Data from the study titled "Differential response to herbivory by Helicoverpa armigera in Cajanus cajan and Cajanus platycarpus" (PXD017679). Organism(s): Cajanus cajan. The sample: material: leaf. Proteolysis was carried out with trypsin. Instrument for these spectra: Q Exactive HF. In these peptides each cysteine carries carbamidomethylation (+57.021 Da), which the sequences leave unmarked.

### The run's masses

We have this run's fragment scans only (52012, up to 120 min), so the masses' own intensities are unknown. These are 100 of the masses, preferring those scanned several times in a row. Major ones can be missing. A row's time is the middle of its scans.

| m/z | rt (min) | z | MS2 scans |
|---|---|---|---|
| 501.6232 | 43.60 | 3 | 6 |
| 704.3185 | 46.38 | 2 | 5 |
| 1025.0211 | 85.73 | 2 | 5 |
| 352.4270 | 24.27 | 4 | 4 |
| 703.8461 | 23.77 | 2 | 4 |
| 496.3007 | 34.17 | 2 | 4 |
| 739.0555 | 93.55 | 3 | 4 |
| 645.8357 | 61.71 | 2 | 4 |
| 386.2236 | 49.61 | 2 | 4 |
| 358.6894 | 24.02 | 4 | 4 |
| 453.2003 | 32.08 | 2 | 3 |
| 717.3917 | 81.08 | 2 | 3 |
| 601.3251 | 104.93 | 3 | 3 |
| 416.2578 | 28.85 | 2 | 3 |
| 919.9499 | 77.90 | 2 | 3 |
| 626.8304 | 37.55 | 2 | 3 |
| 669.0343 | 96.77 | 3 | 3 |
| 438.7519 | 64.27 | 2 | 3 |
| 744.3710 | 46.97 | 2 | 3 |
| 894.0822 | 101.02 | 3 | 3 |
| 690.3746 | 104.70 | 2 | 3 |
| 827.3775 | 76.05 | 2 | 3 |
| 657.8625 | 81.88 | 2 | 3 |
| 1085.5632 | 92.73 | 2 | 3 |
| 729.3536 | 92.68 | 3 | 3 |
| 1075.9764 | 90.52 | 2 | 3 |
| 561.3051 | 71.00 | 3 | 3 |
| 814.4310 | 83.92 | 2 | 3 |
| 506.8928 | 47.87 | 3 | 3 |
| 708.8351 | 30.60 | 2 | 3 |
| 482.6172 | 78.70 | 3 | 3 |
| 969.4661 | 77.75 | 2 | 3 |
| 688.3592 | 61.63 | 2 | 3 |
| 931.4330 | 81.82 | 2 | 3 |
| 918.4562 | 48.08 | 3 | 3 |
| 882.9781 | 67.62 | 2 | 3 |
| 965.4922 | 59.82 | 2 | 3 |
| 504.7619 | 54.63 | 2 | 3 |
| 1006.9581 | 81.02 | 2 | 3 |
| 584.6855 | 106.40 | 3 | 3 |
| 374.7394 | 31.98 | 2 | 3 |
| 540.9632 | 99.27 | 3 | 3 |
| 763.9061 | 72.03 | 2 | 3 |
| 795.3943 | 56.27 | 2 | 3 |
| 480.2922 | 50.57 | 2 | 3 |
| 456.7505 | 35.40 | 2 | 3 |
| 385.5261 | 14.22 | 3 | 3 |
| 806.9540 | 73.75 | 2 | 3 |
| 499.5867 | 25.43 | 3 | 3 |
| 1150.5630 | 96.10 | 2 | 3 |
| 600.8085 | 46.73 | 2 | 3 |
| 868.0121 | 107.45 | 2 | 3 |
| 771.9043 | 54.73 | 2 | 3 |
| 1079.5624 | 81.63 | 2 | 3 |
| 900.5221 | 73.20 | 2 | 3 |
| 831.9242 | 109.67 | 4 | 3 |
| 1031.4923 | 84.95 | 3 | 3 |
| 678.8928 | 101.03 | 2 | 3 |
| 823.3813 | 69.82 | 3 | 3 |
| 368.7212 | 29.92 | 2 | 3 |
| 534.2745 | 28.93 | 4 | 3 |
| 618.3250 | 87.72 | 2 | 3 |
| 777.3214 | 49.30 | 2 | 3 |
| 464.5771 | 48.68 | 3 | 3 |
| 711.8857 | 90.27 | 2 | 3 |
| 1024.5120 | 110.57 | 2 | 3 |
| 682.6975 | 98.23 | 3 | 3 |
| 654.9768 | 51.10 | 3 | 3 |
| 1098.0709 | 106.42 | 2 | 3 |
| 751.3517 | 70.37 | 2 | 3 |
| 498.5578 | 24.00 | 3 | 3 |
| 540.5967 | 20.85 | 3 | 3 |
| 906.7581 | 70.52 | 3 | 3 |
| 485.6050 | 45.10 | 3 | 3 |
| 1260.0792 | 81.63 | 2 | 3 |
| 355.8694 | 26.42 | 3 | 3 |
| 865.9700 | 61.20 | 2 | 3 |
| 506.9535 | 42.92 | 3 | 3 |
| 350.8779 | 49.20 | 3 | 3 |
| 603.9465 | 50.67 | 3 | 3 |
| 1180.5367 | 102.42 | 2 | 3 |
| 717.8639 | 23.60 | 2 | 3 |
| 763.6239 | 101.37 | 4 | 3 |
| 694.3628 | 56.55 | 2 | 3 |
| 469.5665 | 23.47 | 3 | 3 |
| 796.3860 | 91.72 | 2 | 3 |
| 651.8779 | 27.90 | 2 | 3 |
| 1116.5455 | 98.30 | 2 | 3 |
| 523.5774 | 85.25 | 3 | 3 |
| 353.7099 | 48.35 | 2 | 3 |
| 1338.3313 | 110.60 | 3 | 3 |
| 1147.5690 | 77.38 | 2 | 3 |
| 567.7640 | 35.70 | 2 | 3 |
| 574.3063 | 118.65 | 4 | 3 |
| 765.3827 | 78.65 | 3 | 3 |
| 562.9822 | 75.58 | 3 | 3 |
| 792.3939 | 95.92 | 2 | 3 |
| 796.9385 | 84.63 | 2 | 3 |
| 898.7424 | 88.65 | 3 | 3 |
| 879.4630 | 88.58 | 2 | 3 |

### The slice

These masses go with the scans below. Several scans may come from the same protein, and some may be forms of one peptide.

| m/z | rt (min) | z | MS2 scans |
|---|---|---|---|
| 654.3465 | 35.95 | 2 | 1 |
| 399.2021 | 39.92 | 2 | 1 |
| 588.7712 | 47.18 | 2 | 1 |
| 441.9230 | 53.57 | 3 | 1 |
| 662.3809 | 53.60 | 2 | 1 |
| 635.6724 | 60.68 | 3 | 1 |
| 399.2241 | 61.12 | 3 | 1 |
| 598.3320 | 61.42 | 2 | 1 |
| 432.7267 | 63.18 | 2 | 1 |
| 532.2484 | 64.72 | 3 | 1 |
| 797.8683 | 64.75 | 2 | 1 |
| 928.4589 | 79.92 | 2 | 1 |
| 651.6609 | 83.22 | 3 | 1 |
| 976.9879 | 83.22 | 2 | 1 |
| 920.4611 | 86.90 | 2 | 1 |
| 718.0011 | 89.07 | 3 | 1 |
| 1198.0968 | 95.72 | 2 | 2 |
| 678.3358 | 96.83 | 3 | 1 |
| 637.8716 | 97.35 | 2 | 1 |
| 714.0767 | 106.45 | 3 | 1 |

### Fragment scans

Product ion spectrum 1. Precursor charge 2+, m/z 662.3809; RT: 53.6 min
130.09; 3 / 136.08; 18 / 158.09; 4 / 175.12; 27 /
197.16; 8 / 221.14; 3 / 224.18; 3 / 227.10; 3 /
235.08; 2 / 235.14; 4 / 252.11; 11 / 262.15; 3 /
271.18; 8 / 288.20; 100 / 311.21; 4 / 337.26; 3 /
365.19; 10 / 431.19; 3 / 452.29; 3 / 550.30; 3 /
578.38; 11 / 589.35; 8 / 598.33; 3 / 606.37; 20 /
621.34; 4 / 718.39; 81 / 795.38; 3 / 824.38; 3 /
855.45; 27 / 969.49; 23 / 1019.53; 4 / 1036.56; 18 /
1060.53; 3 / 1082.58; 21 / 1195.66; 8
Best match: KLLNHPAFDLR - secure
From: Aminopeptidase N (KK1_011902, A0A151TF15)
Peak identities: 175.12 [y(1)], 288.20 [y(2)], 550.30 [y(4)], 621.34 [y(5)], 718.39 [y(6)], 855.45 [y(7)], 969.49 [y(8)], 1082.58 [y(9)], 1195.66 [y(10)], 598.33 [y(10)(2+)], 606.37 [b(5)], 1036.56 [b(9)], 158.09 [y(1)-17], 271.18 [y(2)-17], 224.18 [b(2)-18], 337.26 [b(3)-18], 452.29 [b(4)-17], 589.35 [b(5)-17], 1019.53 [b(9)-17], 578.38 [a(5)], 252.11 [NH internal], 365.19 [LNH internal], 431.19 [PAFD internal]

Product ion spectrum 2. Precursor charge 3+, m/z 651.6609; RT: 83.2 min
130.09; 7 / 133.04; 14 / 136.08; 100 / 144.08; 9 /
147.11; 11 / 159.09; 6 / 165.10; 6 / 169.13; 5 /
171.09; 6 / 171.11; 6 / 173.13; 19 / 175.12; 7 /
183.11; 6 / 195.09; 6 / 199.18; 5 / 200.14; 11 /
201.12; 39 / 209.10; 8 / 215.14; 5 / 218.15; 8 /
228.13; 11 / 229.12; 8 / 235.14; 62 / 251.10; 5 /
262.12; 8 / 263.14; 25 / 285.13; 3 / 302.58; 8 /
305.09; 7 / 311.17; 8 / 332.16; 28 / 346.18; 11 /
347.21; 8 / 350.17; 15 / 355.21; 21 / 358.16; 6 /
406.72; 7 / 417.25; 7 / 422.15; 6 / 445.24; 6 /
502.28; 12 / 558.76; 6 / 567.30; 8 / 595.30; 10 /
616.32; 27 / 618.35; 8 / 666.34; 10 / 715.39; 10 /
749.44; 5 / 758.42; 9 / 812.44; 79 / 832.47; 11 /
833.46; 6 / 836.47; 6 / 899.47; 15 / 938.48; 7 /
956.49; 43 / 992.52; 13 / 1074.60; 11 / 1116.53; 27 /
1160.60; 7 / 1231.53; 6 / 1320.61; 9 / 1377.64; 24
Best match: VYSLIGGFCGSPVNFHAK - secure
From: Aminopeptidase N (KK1_011902, A0A151TF15)
Peak identities: 147.11 [y(1)], 218.15 [y(2)], 355.21 [y(3)], 502.28 [y(4)], 616.32 [y(5)], 715.39 [y(6)], 812.44 [y(7)], 406.72 [y(7)(2+)], 899.47 [y(8)], 956.49 [y(9)], 1116.53 [y(10)], 558.76 [y(10)(2+)], 1320.61 [y(12)], 1377.64 [y(13)], 263.14 [b(2)], 350.17 [b(3)], 130.09 [y(1)-17], 200.14 [y(2)-18], 201.12 [y(2)-17], 938.48 [y(9)-18], 332.16 [b(3)-18], 445.24 [b(4)-18], 235.14 [a(2)], 171.11 [IG internal], 209.10 [HA internal], 228.13 [IGG internal], 251.10 [YS internal], 262.12 [NF internal], 285.13 [FH internal], 305.09 [CGS internal], 311.17 [PVN internal], 422.15 [GGFC internal], 595.30 [PVNFH internal], 666.34 [PVNFHA internal], 133.04 [imm(C(cam))], 136.08 [imm(Y)]

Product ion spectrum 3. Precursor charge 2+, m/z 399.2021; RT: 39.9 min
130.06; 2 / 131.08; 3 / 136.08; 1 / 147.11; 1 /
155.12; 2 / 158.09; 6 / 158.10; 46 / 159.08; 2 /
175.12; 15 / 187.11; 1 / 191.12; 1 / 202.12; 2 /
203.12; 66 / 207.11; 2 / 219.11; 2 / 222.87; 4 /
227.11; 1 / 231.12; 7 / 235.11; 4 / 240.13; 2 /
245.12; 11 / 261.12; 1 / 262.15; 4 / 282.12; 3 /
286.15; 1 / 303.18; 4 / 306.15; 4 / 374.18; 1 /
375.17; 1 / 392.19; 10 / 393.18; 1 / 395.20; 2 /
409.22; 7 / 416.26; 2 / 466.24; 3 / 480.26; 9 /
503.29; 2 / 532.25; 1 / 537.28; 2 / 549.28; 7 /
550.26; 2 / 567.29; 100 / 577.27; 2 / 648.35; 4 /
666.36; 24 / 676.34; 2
Best match: MVSAFSR - secure
From: Aminopeptidase N (KK1_011902, A0A151TF15)
Peak identities: 175.12 [y(1)], 262.15 [y(2)], 409.22 [y(3)], 480.26 [y(4)], 567.29 [y(5)], 666.36 [y(6)], 231.12 [b(2)], 158.09 [y(1)-17], 245.12 [y(2)-17], 392.19 [y(3)-17], 549.28 [y(5)-18], 550.26 [y(5)-17], 648.35 [y(6)-18], 203.12 [a(2)], 131.08 [SA-28 internal], 159.08 [SA internal], 187.11 [VS internal], 191.12 [AF-28 internal], 207.11 [FS-28 internal], 219.11 [AF internal], 235.11 [FS internal], 306.15 [SAF internal], 393.18 [SAFS internal]

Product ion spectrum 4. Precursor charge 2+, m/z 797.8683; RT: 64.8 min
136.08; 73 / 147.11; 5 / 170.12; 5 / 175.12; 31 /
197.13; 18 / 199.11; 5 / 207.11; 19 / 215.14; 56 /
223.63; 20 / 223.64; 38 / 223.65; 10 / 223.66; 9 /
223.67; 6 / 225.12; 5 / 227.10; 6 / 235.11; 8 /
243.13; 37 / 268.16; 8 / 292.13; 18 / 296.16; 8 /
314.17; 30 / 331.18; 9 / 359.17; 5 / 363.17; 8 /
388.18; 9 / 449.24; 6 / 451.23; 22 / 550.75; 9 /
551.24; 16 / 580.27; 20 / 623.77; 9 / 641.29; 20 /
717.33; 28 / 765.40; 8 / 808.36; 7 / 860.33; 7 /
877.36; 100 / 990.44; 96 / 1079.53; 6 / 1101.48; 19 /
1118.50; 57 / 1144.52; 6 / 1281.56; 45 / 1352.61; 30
Best match: ELAYQICHEFER - secure
From: RNA helicase (KK1_035129, A0A151RLG2)
Peak identities: 175.12 [y(1)], 451.23 [y(3)], 580.27 [y(4)], 717.33 [y(5)], 877.36 [y(6)], 990.44 [y(7)], 1118.50 [y(8)], 1281.56 [y(9)], 641.29 [y(9)(2+)], 1352.61 [y(10)], 243.13 [b(2)], 314.17 [b(3)], 860.33 [y(6)-17], 1101.48 [y(8)-17], 550.75 [y(8)-18(2+)], 551.24 [y(8)-17(2+)], 225.12 [b(2)-18], 296.16 [b(3)-18], 215.14 [a(2)], 207.11 [AY-28 internal], 235.11 [AY internal], 292.13 [YQ internal], 363.17 [AYQ internal], 136.08 [imm(Y)]

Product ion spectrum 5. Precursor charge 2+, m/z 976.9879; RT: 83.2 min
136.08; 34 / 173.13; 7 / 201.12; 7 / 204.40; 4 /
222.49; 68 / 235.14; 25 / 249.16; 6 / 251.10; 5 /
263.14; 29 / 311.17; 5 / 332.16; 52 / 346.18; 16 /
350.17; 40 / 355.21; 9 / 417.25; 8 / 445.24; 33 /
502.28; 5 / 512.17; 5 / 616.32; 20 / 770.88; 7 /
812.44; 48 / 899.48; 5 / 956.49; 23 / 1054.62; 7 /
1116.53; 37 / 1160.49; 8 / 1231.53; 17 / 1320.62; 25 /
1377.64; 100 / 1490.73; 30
Same neutral mass as scan 2, at another charge and at about the same time. Recurring here: that scan's y(4), y(5), y(7), y(8), y(9), y(10), y(12) and y(13).
Best match: VYSLIGGFCGSPVNFHAK - secure
From: Aminopeptidase N (KK1_011902, A0A151TF15)
Peak identities: 355.21 [y(3)], 502.28 [y(4)], 616.32 [y(5)], 812.44 [y(7)], 899.48 [y(8)], 956.49 [y(9)], 1116.53 [y(10)], 1320.62 [y(12)], 1377.64 [y(13)], 1490.73 [y(14)], 263.14 [b(2)], 350.17 [b(3)], 201.12 [y(2)-17], 332.16 [b(3)-18], 445.24 [b(4)-18], 235.14 [a(2)], 251.10 [YS internal], 311.17 [PVN internal], 136.08 [imm(Y)]

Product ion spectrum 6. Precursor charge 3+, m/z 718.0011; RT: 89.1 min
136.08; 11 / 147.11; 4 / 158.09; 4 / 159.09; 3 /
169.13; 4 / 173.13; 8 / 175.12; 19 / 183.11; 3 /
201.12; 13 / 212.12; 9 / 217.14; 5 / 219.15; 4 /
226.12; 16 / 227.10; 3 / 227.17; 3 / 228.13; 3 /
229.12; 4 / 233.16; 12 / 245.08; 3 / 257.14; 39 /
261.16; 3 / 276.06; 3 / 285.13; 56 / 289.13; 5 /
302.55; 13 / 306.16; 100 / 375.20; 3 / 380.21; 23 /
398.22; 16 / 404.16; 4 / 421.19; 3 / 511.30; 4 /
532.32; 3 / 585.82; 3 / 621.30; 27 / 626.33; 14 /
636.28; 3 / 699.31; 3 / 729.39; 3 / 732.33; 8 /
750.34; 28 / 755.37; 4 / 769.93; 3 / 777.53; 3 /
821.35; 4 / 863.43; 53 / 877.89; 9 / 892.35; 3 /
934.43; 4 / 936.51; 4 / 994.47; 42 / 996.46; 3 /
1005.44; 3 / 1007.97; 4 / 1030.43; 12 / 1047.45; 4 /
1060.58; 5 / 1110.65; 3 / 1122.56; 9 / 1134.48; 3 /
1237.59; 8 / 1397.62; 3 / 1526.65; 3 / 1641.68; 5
Best match: HFILDECDKMLESLDMR - secure
From: RNA helicase (KK1_035129, A0A151RLG2)
Peak identities: 175.12 [y(1)], 306.16 [y(2)], 421.19 [y(3)], 621.30 [y(5)], 750.34 [y(6)], 863.43 [y(7)], 994.47 [y(8)], 1122.56 [y(9)], 1237.59 [y(10)], 1397.62 [y(11)], 699.31 [y(11)(2+)], 1526.65 [y(12)], 1641.68 [y(13)], 821.35 [y(13)(2+)], 877.89 [y(14)(2+)], 934.43 [y(15)(2+)], 1007.97 [y(16)(2+)], 285.13 [b(2)], 398.22 [b(3)], 511.30 [b(4)], 626.33 [b(5)], 755.37 [b(6)], 1030.43 [b(8)], 158.09 [y(1)-17], 289.13 [y(2)-17], 404.16 [y(3)-17], 732.33 [y(6)-18], 380.21 [b(3)-18], 636.28 [b(10)-18(2+)], 257.14 [a(2)], 173.13 [SL-28 internal], 183.11 [SL-18 internal], 201.12 [SL internal], 227.17 [IL internal], 229.12 [LD internal], 233.16 [FI-28 internal], 245.08 [DE internal], 261.16 [FI internal], 276.06 [CD internal]

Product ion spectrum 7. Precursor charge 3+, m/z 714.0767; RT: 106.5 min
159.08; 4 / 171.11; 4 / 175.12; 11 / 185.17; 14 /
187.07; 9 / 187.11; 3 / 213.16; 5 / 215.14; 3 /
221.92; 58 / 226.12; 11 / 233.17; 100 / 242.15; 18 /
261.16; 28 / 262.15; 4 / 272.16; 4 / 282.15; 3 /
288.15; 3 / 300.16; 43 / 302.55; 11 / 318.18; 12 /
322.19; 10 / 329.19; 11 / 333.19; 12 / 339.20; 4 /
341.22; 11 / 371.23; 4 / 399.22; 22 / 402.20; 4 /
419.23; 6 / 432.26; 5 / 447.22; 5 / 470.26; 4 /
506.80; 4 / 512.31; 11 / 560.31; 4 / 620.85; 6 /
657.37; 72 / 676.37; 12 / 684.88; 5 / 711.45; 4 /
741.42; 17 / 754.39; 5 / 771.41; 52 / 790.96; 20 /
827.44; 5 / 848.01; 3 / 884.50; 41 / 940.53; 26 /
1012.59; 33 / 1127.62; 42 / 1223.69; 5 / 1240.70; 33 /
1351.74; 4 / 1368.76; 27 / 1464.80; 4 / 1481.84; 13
Best match: FLGEIVLQLDKLNPQVASR - secure
From: Aminopeptidase N (KK1_011902, A0A151TF15)
Peak identities: 175.12 [y(1)], 262.15 [y(2)], 333.19 [y(3)], 432.26 [y(4)], 657.37 [y(6)], 329.19 [y(6)(2+)], 771.41 [y(7)], 884.50 [y(8)], 1012.59 [y(9)], 506.80 [y(9)(2+)], 1127.62 [y(10)], 1240.70 [y(11)], 620.85 [y(11)(2+)], 1368.76 [y(12)], 684.88 [y(12)(2+)], 1481.84 [y(13)], 741.42 [y(13)(2+)], 940.53 [y(17)(2+)], 261.16 [b(2)], 318.18 [b(3)], 447.22 [b(4)], 560.31 [b(5)], 790.96 [b(14)(2+)], 754.39 [y(7)-17], 1351.74 [y(12)-17], 676.37 [y(12)-17(2+)], 1464.80 [y(13)-17], 233.17 [a(2)], 419.23 [a(4)], 159.08 [AS internal], 171.11 [LG internal], 185.17 [IV-28 internal], 187.07 [GE internal], 213.16 [IV internal], 226.12 [PQ internal], 242.15 [LQ internal], 282.15 [LGE-18 internal], 300.16 [LGE internal], 341.22 [VLQ internal], 399.22 [GEIV internal], 470.26 [LQLD internal]

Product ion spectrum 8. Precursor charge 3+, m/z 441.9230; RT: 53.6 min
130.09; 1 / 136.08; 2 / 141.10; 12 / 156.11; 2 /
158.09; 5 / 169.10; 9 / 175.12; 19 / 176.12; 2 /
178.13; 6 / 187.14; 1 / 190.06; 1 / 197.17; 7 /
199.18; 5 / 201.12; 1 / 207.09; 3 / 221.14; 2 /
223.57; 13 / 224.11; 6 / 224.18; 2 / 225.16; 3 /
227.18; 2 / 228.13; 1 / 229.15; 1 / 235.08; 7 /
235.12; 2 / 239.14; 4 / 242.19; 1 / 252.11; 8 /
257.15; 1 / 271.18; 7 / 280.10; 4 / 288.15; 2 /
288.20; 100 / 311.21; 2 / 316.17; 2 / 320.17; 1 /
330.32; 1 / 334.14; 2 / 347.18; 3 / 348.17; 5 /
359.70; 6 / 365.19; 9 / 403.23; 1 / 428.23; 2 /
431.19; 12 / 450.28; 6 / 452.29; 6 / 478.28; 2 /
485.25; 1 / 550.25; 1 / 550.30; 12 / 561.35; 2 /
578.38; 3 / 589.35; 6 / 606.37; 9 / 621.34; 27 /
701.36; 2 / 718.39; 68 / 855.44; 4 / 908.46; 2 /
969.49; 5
Same neutral mass as scan 1, in a different charge state and at about the same time. Shared peaks include scan 1's b(5), y(1), y(2), y(4), y(5), y(6), y(7) and y(8).
Best match: KLLNHPAFDLR - secure
From: Aminopeptidase N (KK1_011902, A0A151TF15)
Peak identities: 175.12 [y(1)], 288.20 [y(2)], 403.23 [y(3)], 550.30 [y(4)], 621.34 [y(5)], 718.39 [y(6)], 359.70 [y(6)(2+)], 855.44 [y(7)], 428.23 [y(7)(2+)], 969.49 [y(8)], 485.25 [y(8)(2+)], 242.19 [b(2)], 606.37 [b(5)], 158.09 [y(1)-17], 271.18 [y(2)-17], 701.36 [y(6)-17], 224.18 [b(2)-18], 225.16 [b(2)-17], 452.29 [b(4)-17], 589.35 [b(5)-17], 578.38 [a(5)], 141.10 [PA-28 internal], 169.10 [PA internal], 199.18 [LL-28 internal], 224.11 [NH-28 internal], 227.18 [LL internal], 228.13 [LN internal], 235.12 [HP internal], 252.11 [NH internal], 316.17 [PAF internal], 334.14 [AFD internal], 365.19 [LNH internal], 431.19 [PAFD internal], 478.28 [LLNH internal]

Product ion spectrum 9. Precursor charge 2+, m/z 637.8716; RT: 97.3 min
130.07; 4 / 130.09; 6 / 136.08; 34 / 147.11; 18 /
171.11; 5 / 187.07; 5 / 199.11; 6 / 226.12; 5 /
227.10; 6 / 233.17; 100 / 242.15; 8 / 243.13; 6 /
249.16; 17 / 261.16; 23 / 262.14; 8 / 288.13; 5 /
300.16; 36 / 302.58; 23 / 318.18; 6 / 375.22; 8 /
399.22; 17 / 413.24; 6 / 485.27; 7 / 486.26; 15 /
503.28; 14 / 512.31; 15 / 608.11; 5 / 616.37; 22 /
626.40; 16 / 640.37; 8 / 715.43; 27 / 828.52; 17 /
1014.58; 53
Against scan 7, the neutral mass is about 865.48 Da lighter. Recurring here: scan 7's b(2) and b(3). Shifted by that mass: that scan's y(10) to 262.14 (y(2) here), y(11) to 375.22 (y(3) here), y(12) to 503.28 (y(4) here), y(13) to 616.37 (y(5) here).
Best match: FLGEIVLQLDK - secure
From: Aminopeptidase N (KK1_011902, A0A151TF15)
Peak identities: 147.11 [y(1)], 262.14 [y(2)], 375.22 [y(3)], 503.28 [y(4)], 616.37 [y(5)], 715.43 [y(6)], 828.52 [y(7)], 1014.58 [y(9)], 261.16 [b(2)], 318.18 [b(3)], 130.09 [y(1)-17], 485.27 [y(4)-18], 486.26 [y(4)-17], 233.17 [a(2)], 171.11 [LG internal], 187.07 [GE internal], 242.15 [LQ internal], 243.13 [EI internal], 300.16 [LGE internal], 399.22 [GEIV internal], 413.24 [LGEI internal]

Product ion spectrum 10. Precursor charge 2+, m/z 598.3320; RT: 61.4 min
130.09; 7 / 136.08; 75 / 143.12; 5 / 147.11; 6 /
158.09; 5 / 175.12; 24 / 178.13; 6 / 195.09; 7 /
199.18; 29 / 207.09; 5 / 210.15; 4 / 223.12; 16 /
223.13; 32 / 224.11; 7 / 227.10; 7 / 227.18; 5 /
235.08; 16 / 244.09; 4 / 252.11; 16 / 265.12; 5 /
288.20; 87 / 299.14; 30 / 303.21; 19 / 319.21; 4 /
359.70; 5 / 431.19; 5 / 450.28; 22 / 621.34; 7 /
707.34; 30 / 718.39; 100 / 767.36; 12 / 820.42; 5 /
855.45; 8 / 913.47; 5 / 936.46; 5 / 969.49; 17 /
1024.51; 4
Against scan 8, this peptide measures about 128.10 Da lighter. Recurring here: scan 8's y(1), y(2), y(5), y(6), y(6)(2+), y(7) and y(8).
Best match: LLNHPAFDLR - secure
From: Aminopeptidase N (KK1_011902, A0A151TF15)
Peak identities: 175.12 [y(1)], 288.20 [y(2)], 621.34 [y(5)], 718.39 [y(6)], 359.70 [y(6)(2+)], 855.45 [y(7)], 969.49 [y(8)], 227.18 [b(2)], 158.09 [y(1)-17], 199.18 [a(2)], 224.11 [NH-28 internal], 252.11 [NH internal], 431.19 [PAFD internal]

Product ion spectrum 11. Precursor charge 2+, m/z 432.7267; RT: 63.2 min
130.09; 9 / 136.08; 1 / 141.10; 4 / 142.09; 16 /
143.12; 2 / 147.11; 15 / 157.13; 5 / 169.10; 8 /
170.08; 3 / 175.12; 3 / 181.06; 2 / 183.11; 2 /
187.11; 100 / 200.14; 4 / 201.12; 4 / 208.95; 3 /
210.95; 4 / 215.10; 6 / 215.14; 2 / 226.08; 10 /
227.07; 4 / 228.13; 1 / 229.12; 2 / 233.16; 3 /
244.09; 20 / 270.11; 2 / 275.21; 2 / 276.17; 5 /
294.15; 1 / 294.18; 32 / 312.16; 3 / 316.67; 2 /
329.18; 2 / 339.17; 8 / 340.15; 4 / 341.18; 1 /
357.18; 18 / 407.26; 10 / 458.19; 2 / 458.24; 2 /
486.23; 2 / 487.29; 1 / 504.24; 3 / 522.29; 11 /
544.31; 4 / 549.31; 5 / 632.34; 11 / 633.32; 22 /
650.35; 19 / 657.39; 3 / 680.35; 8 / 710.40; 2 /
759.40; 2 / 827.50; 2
Best match: DVQDIFK - secure
From: RNA helicase (KK1_035129, A0A151RLG2)
Peak identities: 147.11 [y(1)], 294.18 [y(2)], 407.26 [y(3)], 522.29 [y(4)], 650.35 [y(5)], 215.10 [b(2)], 458.19 [b(4)], 130.09 [y(1)-17], 276.17 [y(2)-18], 632.34 [y(5)-18], 633.32 [y(5)-17], 316.67 [y(5)-18(2+)], 187.11 [a(2)], 200.14 [VQ-28 internal], 201.12 [DI-28 internal], 228.13 [VQ internal], 229.12 [DI internal], 244.09 [QD internal], 357.18 [QDI internal], 504.24 [QDIF internal]

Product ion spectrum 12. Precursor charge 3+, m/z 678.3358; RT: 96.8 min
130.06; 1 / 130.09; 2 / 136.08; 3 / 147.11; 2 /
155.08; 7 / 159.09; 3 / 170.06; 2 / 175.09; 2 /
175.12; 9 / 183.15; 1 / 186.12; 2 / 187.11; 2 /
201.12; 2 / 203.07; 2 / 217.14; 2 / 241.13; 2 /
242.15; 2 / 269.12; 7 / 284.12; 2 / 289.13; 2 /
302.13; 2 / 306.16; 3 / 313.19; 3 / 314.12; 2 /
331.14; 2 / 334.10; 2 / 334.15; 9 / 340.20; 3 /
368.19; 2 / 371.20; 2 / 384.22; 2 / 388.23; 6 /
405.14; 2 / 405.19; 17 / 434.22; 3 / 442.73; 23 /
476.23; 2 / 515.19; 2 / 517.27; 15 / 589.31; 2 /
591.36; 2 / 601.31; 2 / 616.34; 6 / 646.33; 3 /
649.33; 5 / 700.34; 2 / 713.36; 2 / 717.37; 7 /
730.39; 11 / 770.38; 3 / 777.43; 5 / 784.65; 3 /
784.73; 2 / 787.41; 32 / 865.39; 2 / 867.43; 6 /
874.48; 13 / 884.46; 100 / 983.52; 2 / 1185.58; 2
Best match: WFALQAMSDVPGNVENVR - secure
From: Aminopeptidase N (KK1_011902, A0A151TF15)
Peak identities: 175.12 [y(1)], 388.23 [y(3)], 517.27 [y(4)], 616.34 [y(5)], 730.39 [y(6)], 787.41 [y(7)], 884.46 [y(8)], 442.73 [y(8)(2+)], 983.52 [y(9)], 1185.58 [y(11)], 334.15 [b(2)], 405.19 [b(3)], 646.33 [b(5)], 717.37 [b(6)], 371.20 [y(3)-17], 713.36 [y(6)-17], 770.38 [y(7)-17], 867.43 [y(8)-17], 434.22 [y(8)-17(2+)], 700.34 [b(6)-17], 306.16 [a(2)], 155.08 [PG internal], 203.07 [SD internal], 242.15 [LQ internal], 269.12 [PGN internal], 284.12 [SDV-18 internal], 302.13 [SDV internal], 313.19 [ALQ internal], 331.14 [QAM internal], 334.10 [MSD internal], 368.19 [VPGN internal], 384.22 [ALQA internal], 405.14 [AMSD internal], 159.09 [imm(W)]

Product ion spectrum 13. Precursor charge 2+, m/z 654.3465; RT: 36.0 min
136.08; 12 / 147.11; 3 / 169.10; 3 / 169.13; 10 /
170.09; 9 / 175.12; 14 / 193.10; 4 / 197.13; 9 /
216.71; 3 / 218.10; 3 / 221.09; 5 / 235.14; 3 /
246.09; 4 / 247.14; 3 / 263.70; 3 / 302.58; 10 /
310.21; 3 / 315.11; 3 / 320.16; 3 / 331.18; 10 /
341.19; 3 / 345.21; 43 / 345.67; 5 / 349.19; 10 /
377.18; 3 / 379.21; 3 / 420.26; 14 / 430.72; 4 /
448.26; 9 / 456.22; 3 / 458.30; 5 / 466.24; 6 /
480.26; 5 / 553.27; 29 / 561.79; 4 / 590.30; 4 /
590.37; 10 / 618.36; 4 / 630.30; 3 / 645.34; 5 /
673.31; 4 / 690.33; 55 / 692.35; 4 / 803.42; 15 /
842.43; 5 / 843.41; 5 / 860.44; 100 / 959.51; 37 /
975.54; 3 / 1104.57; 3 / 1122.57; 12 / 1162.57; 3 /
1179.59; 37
Best match: KGYVGIHSSGFR - secure
From: RNA helicase (KK1_035129, A0A151RLG2)
Peak identities: 175.12 [y(1)], 379.21 [y(3)], 466.24 [y(4)], 553.27 [y(5)], 690.33 [y(6)], 345.67 [y(6)(2+)], 803.42 [y(7)], 860.44 [y(8)], 430.72 [y(8)(2+)], 959.51 [y(9)], 480.26 [y(9)(2+)], 1122.57 [y(10)], 561.79 [y(10)(2+)], 1179.59 [y(11)], 590.30 [y(11)(2+)], 349.19 [b(3)], 448.26 [b(4)], 618.36 [b(6)], 673.31 [y(6)-17], 842.43 [y(8)-18], 843.41 [y(8)-17], 1104.57 [y(10)-18], 1162.57 [y(11)-17], 169.10 [b(2)-17], 331.18 [b(3)-18], 420.26 [a(4)], 590.37 [a(6)], 645.34 [precursor-18(2+)], 193.10 [GY-28 internal], 221.09 [GY internal], 320.16 [GYV internal], 377.18 [GYVG internal], 136.08 [imm(Y)]

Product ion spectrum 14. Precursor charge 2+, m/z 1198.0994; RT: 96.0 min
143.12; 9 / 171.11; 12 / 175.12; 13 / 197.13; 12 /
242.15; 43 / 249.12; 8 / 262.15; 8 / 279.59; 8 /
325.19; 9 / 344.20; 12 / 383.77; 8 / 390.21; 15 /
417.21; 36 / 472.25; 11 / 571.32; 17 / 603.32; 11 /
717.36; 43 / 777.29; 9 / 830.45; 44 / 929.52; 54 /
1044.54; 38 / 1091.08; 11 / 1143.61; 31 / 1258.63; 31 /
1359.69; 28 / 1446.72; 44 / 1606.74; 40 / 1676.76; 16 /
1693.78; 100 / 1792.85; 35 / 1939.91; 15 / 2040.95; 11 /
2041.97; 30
Best match: GLAITFVSCSTDVDVLNNVQSR - secure
From: RNA helicase (KK1_035129, A0A151RLG2)
Peak identities: 175.12 [y(1)], 262.15 [y(2)], 390.21 [y(3)], 603.32 [y(5)], 717.36 [y(6)], 830.45 [y(7)], 929.52 [y(8)], 1044.54 [y(9)], 1143.61 [y(10)], 1258.63 [y(11)], 1359.69 [y(12)], 1446.72 [y(13)], 1606.74 [y(14)], 1693.78 [y(15)], 1939.91 [y(17)], 2040.95 [y(18)], 171.11 [b(2)], 242.15 [b(3)], 472.25 [y(4)-17], 1676.76 [y(15)-17], 143.12 [a(2)], 249.12 [TF internal]

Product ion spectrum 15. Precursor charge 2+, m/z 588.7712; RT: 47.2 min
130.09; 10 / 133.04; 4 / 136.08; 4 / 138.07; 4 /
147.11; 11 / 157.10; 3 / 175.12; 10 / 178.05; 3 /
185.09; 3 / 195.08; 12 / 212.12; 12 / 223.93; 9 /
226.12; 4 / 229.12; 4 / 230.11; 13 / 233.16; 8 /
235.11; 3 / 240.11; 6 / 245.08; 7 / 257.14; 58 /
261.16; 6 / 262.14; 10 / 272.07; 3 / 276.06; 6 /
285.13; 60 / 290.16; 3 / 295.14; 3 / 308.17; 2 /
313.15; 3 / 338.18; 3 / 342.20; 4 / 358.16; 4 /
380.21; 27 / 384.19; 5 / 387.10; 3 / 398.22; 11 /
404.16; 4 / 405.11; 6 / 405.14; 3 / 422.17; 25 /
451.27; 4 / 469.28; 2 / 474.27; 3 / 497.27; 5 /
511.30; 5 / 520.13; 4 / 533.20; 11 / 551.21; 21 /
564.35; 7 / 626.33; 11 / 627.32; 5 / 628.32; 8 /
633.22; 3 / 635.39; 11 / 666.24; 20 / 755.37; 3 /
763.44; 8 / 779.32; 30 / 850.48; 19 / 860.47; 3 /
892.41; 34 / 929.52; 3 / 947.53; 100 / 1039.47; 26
Against scan 6, this peptide measures about 975.45 Da lighter. Recurring here: that scan's b(2), b(3), b(4), b(5) and b(6). Moved by the same mass: that scan's y(10) to 262.14 (y(2) here), y(11) to 422.17 (y(3) here), y(13) to 666.24 (y(5) here).
Best match: HFILDECDK - secure
From: RNA helicase (KK1_035129, A0A151RLG2)
Peak identities: 147.11 [y(1)], 262.14 [y(2)], 422.17 [y(3)], 551.21 [y(4)], 666.24 [y(5)], 779.32 [y(6)], 892.41 [y(7)], 1039.47 [y(8)], 285.13 [b(2)], 398.22 [b(3)], 511.30 [b(4)], 626.33 [b(5)], 755.37 [b(6)], 130.09 [y(1)-17], 404.16 [y(3)-18], 405.14 [y(3)-17], 533.20 [y(4)-18], 380.21 [b(3)-18], 257.14 [a(2)], 229.12 [LD internal], 233.16 [FI-28 internal], 245.08 [DE internal], 261.16 [FI internal], 276.06 [CD internal], 342.20 [ILD internal], 358.16 [LDE internal], 387.10 [DEC-18 internal], 405.11 [DEC internal], 520.13 [DECD internal], 133.04 [imm(C(cam))]

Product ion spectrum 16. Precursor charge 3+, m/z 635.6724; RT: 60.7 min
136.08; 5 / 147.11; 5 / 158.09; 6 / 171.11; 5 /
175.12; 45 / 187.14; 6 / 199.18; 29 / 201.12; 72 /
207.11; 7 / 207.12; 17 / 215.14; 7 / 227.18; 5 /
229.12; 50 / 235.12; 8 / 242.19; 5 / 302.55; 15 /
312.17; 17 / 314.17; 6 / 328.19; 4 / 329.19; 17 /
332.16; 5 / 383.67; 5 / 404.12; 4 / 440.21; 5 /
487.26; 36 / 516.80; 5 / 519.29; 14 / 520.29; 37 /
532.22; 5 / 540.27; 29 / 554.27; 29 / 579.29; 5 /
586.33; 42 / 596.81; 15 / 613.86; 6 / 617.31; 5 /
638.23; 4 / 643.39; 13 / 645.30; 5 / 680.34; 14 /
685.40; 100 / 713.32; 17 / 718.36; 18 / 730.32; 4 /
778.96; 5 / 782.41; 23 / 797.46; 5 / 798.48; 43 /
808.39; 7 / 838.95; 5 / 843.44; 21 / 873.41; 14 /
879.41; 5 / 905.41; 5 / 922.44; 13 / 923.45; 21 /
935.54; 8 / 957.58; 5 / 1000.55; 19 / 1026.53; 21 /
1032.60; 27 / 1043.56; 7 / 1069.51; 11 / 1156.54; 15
Best match: DLLKNECPHIVVGTPGR - secure
From: RNA helicase (KK1_035129, A0A151RLG2)
Peak identities: 175.12 [y(1)], 329.19 [y(3)], 487.26 [y(5)], 586.33 [y(6)], 685.40 [y(7)], 798.48 [y(8)], 935.54 [y(9)], 1032.60 [y(10)], 516.80 [y(10)(2+)], 596.81 [y(11)(2+)], 718.36 [y(13)(2+)], 782.41 [y(14)(2+)], 838.95 [y(15)(2+)], 229.12 [b(2)], 873.41 [b(7)], 554.27 [b(9)(2+)], 158.09 [y(1)-17], 312.17 [y(3)-17], 207.11 [y(4)-17(2+)], 201.12 [a(2)], 199.18 [LL-28 internal], 207.12 [PH-28 internal], 227.18 [LL internal], 235.12 [PH internal], 242.19 [LK internal], 404.12 [NEC internal], 532.22 [KNEC internal]

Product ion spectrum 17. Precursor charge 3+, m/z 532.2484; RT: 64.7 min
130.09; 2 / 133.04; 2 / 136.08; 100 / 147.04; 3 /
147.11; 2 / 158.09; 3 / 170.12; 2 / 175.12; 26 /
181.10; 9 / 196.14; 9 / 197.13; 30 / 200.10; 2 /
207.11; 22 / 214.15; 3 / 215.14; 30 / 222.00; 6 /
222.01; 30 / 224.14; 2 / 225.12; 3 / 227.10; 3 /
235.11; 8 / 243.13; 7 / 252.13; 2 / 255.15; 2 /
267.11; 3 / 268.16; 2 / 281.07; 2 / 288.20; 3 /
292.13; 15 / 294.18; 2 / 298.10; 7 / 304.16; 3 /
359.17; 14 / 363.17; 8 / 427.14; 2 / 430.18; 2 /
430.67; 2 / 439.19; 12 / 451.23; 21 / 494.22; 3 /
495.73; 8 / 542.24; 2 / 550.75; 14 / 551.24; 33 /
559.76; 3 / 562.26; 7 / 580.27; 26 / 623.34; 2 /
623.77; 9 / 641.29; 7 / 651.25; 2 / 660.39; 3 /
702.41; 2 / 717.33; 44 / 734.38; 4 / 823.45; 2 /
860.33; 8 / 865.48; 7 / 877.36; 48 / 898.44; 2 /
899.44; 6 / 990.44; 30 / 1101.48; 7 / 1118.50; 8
The same neutral mass as scan 4, in a different charge state and at about the same time. The peaks in common include that scan's y(1), y(3), y(4), y(5), y(6), y(7), y(8) and y(9)(2+).
Best match: ELAYQICHEFER - secure
From: RNA helicase (KK1_035129, A0A151RLG2)
Peak identities: 175.12 [y(1)], 304.16 [y(2)], 451.23 [y(3)], 580.27 [y(4)], 717.33 [y(5)], 359.17 [y(5)(2+)], 877.36 [y(6)], 439.19 [y(6)(2+)], 990.44 [y(7)], 495.73 [y(7)(2+)], 1118.50 [y(8)], 559.76 [y(8)(2+)], 641.29 [y(9)(2+)], 243.13 [b(2)], 158.09 [y(1)-17], 562.26 [y(4)-18], 860.33 [y(6)-17], 430.18 [y(6)-18(2+)], 430.67 [y(6)-17(2+)], 1101.48 [y(8)-17], 550.75 [y(8)-18(2+)], 551.24 [y(8)-17(2+)], 225.12 [b(2)-18], 215.14 [a(2)], 207.11 [AY-28 internal], 235.11 [AY internal], 267.11 [HE internal], 292.13 [YQ internal], 298.10 [CH internal], 363.17 [AYQ internal], 427.14 [CHE internal], 133.04 [imm(C(cam))], 136.08 [imm(Y)]

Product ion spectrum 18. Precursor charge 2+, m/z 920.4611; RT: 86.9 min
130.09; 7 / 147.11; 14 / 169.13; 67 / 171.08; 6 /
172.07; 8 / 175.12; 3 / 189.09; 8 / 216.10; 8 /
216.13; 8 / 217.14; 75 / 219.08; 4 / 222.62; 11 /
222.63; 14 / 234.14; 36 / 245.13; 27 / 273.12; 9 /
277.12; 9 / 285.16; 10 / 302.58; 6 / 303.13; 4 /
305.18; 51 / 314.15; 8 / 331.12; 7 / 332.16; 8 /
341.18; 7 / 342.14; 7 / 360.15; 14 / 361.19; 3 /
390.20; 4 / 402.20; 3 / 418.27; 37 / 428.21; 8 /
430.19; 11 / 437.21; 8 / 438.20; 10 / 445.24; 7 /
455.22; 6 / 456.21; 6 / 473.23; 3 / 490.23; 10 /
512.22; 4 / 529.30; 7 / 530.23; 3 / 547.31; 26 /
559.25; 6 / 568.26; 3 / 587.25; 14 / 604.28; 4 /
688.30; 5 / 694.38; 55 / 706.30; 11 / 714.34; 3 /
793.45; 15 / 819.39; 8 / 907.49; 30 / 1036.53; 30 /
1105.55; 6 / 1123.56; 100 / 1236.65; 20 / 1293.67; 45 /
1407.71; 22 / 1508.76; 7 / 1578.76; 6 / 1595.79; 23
Best match: IMSTNGLSENVFEIASK - secure
From: Aminopeptidase N (KK1_011902, A0A151TF15)
Peak identities: 147.11 [y(1)], 234.14 [y(2)], 305.18 [y(3)], 418.27 [y(4)], 547.31 [y(5)], 694.38 [y(6)], 793.45 [y(7)], 907.49 [y(8)], 1036.53 [y(9)], 1123.56 [y(10)], 1236.65 [y(11)], 1293.67 [y(12)], 1407.71 [y(13)], 1508.76 [y(14)], 1595.79 [y(15)], 245.13 [b(2)], 332.16 [b(3)], 604.28 [b(6)], 130.09 [y(1)-17], 216.13 [y(2)-18], 529.30 [y(5)-18], 445.24 [y(8)-18(2+)], 1105.55 [y(10)-18], 1578.76 [y(15)-17], 314.15 [b(3)-18], 530.23 [b(5)-17], 587.25 [b(6)-17], 217.14 [a(2)], 171.08 [ST-18 internal], 172.07 [NG internal], 189.09 [ST internal], 216.10 [TN internal], 219.08 [MS internal], 273.12 [TNG internal], 277.12 [FE internal], 285.16 [NGL internal], 303.13 [STN internal], 331.12 [SEN internal], 360.15 [STNG internal], 361.19 [NVF internal], 390.20 [FEI internal], 430.19 [SENV internal], 490.23 [ENVF internal]

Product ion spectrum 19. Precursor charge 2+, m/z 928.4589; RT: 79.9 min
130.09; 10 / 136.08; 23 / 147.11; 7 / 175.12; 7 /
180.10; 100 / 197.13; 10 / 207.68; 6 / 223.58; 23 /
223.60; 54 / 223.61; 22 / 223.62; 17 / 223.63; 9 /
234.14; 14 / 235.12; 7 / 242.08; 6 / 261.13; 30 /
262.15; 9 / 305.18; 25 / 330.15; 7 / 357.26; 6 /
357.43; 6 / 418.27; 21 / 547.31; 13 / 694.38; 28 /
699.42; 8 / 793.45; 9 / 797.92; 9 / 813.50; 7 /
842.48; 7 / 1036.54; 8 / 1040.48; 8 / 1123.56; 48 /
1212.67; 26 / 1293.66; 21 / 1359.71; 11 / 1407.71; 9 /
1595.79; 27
Relative to scan 18, the neutral mass is about 16.00 Da heavier. Shared peaks include scan 18's y(5), y(6), y(7), y(9), y(10), y(12), y(13) and y(15). Shifted by that mass: scan 18's b(2) to 261.13.
Best match: IM(ox)STNGLSENVFEIASK - secure
From: Aminopeptidase N (KK1_011902, A0A151TF15)
Peak identities: 147.11 [y(1)], 234.14 [y(2)], 305.18 [y(3)], 418.27 [y(4)], 547.31 [y(5)], 694.38 [y(6)], 793.45 [y(7)], 1036.54 [y(9)], 1123.56 [y(10)], 1293.66 [y(12)], 1407.71 [y(13)], 1595.79 [y(15)], 261.13 [b(2)], 130.09 [y(1)-17], 197.13 [b(2)-64], 330.15 [b(3)-18]

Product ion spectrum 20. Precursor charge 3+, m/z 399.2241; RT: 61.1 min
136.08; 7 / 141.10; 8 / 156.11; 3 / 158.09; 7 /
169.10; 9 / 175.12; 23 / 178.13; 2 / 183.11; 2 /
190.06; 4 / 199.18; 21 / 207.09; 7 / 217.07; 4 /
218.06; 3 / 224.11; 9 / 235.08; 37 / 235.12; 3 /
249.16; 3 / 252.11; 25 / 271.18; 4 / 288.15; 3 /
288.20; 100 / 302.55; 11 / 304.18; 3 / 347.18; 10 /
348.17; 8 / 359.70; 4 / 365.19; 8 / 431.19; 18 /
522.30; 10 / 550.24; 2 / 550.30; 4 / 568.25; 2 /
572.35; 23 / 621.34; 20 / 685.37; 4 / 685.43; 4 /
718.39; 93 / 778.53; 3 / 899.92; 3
The same neutral mass as scan 10, in a different charge state and at about the same time. Recurring here: scan 10's y(1), y(2), y(5), y(6) and y(6)(2+).
Best match: LLNHPAFDLR - secure
From: Aminopeptidase N (KK1_011902, A0A151TF15)
Peak identities: 175.12 [y(1)], 288.20 [y(2)], 550.30 [y(4)], 621.34 [y(5)], 718.39 [y(6)], 359.70 [y(6)(2+)], 158.09 [y(1)-17], 271.18 [y(2)-17], 199.18 [a(2)], 141.10 [PA-28 internal], 169.10 [PA internal], 224.11 [NH-28 internal], 235.12 [HP internal], 252.11 [NH internal], 365.19 [LNH internal], 431.19 [PAFD internal]

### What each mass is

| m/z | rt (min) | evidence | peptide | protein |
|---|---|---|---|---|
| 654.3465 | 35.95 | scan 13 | KGYVGIHSSGFR | RNA helicase (A0A151RLG2) |
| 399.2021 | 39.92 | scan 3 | MVSAFSR | Aminopeptidase N (A0A151TF15) |
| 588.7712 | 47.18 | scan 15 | HFILDECDK | RNA helicase (A0A151RLG2) |
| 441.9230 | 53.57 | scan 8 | KLLNHPAFDLR | Aminopeptidase N (A0A151TF15) |
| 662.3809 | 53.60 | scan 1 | KLLNHPAFDLR | Aminopeptidase N (A0A151TF15) |
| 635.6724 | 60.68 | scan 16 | DLLKNECPHIVVGTPGR | RNA helicase (A0A151RLG2) |
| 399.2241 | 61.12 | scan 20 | LLNHPAFDLR | Aminopeptidase N (A0A151TF15) |
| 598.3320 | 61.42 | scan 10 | LLNHPAFDLR | Aminopeptidase N (A0A151TF15) |
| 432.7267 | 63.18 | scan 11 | DVQDIFK | RNA helicase (A0A151RLG2) |
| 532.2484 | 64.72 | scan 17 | ELAYQICHEFER | RNA helicase (A0A151RLG2) |
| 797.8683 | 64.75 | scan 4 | ELAYQICHEFER | RNA helicase (A0A151RLG2) |
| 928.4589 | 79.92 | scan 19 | IM(ox)STNGLSENVFEIASK | Aminopeptidase N (A0A151TF15) |
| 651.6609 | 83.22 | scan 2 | VYSLIGGFCGSPVNFHAK | Aminopeptidase N (A0A151TF15) |
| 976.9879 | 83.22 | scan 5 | VYSLIGGFCGSPVNFHAK | Aminopeptidase N (A0A151TF15) |
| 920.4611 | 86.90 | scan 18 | IMSTNGLSENVFEIASK | Aminopeptidase N (A0A151TF15) |
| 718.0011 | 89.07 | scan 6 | HFILDECDKMLESLDMR | RNA helicase (A0A151RLG2) |
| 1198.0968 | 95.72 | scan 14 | GLAITFVSCSTDVDVLNNVQSR | RNA helicase (A0A151RLG2) |
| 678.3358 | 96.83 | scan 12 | WFALQAMSDVPGNVENVR | Aminopeptidase N (A0A151TF15) |
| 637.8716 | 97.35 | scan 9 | FLGEIVLQLDK | Aminopeptidase N (A0A151TF15) |
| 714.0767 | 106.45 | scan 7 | FLGEIVLQLDKLNPQVASR | Aminopeptidase N (A0A151TF15) |

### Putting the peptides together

- Scans 1, 2, 3, 5, 7, 8, 9, 10, 12, 18, 19 and 20: 8 peptides of Aminopeptidase N (KK1_011902, A0A151TF15). These scans cover residues 859-887, 892-909, 916-941 and 960-976 of its 980 residues.
- Scans 4, 6, 11, 13, 14, 15, 16 and 17: 7 peptides of RNA helicase (KK1_035129, A0A151RLG2). These scans cover residues 38-49, 158-169, 193-209, 226-242, 244-250 and 419-440 of its 464 residues.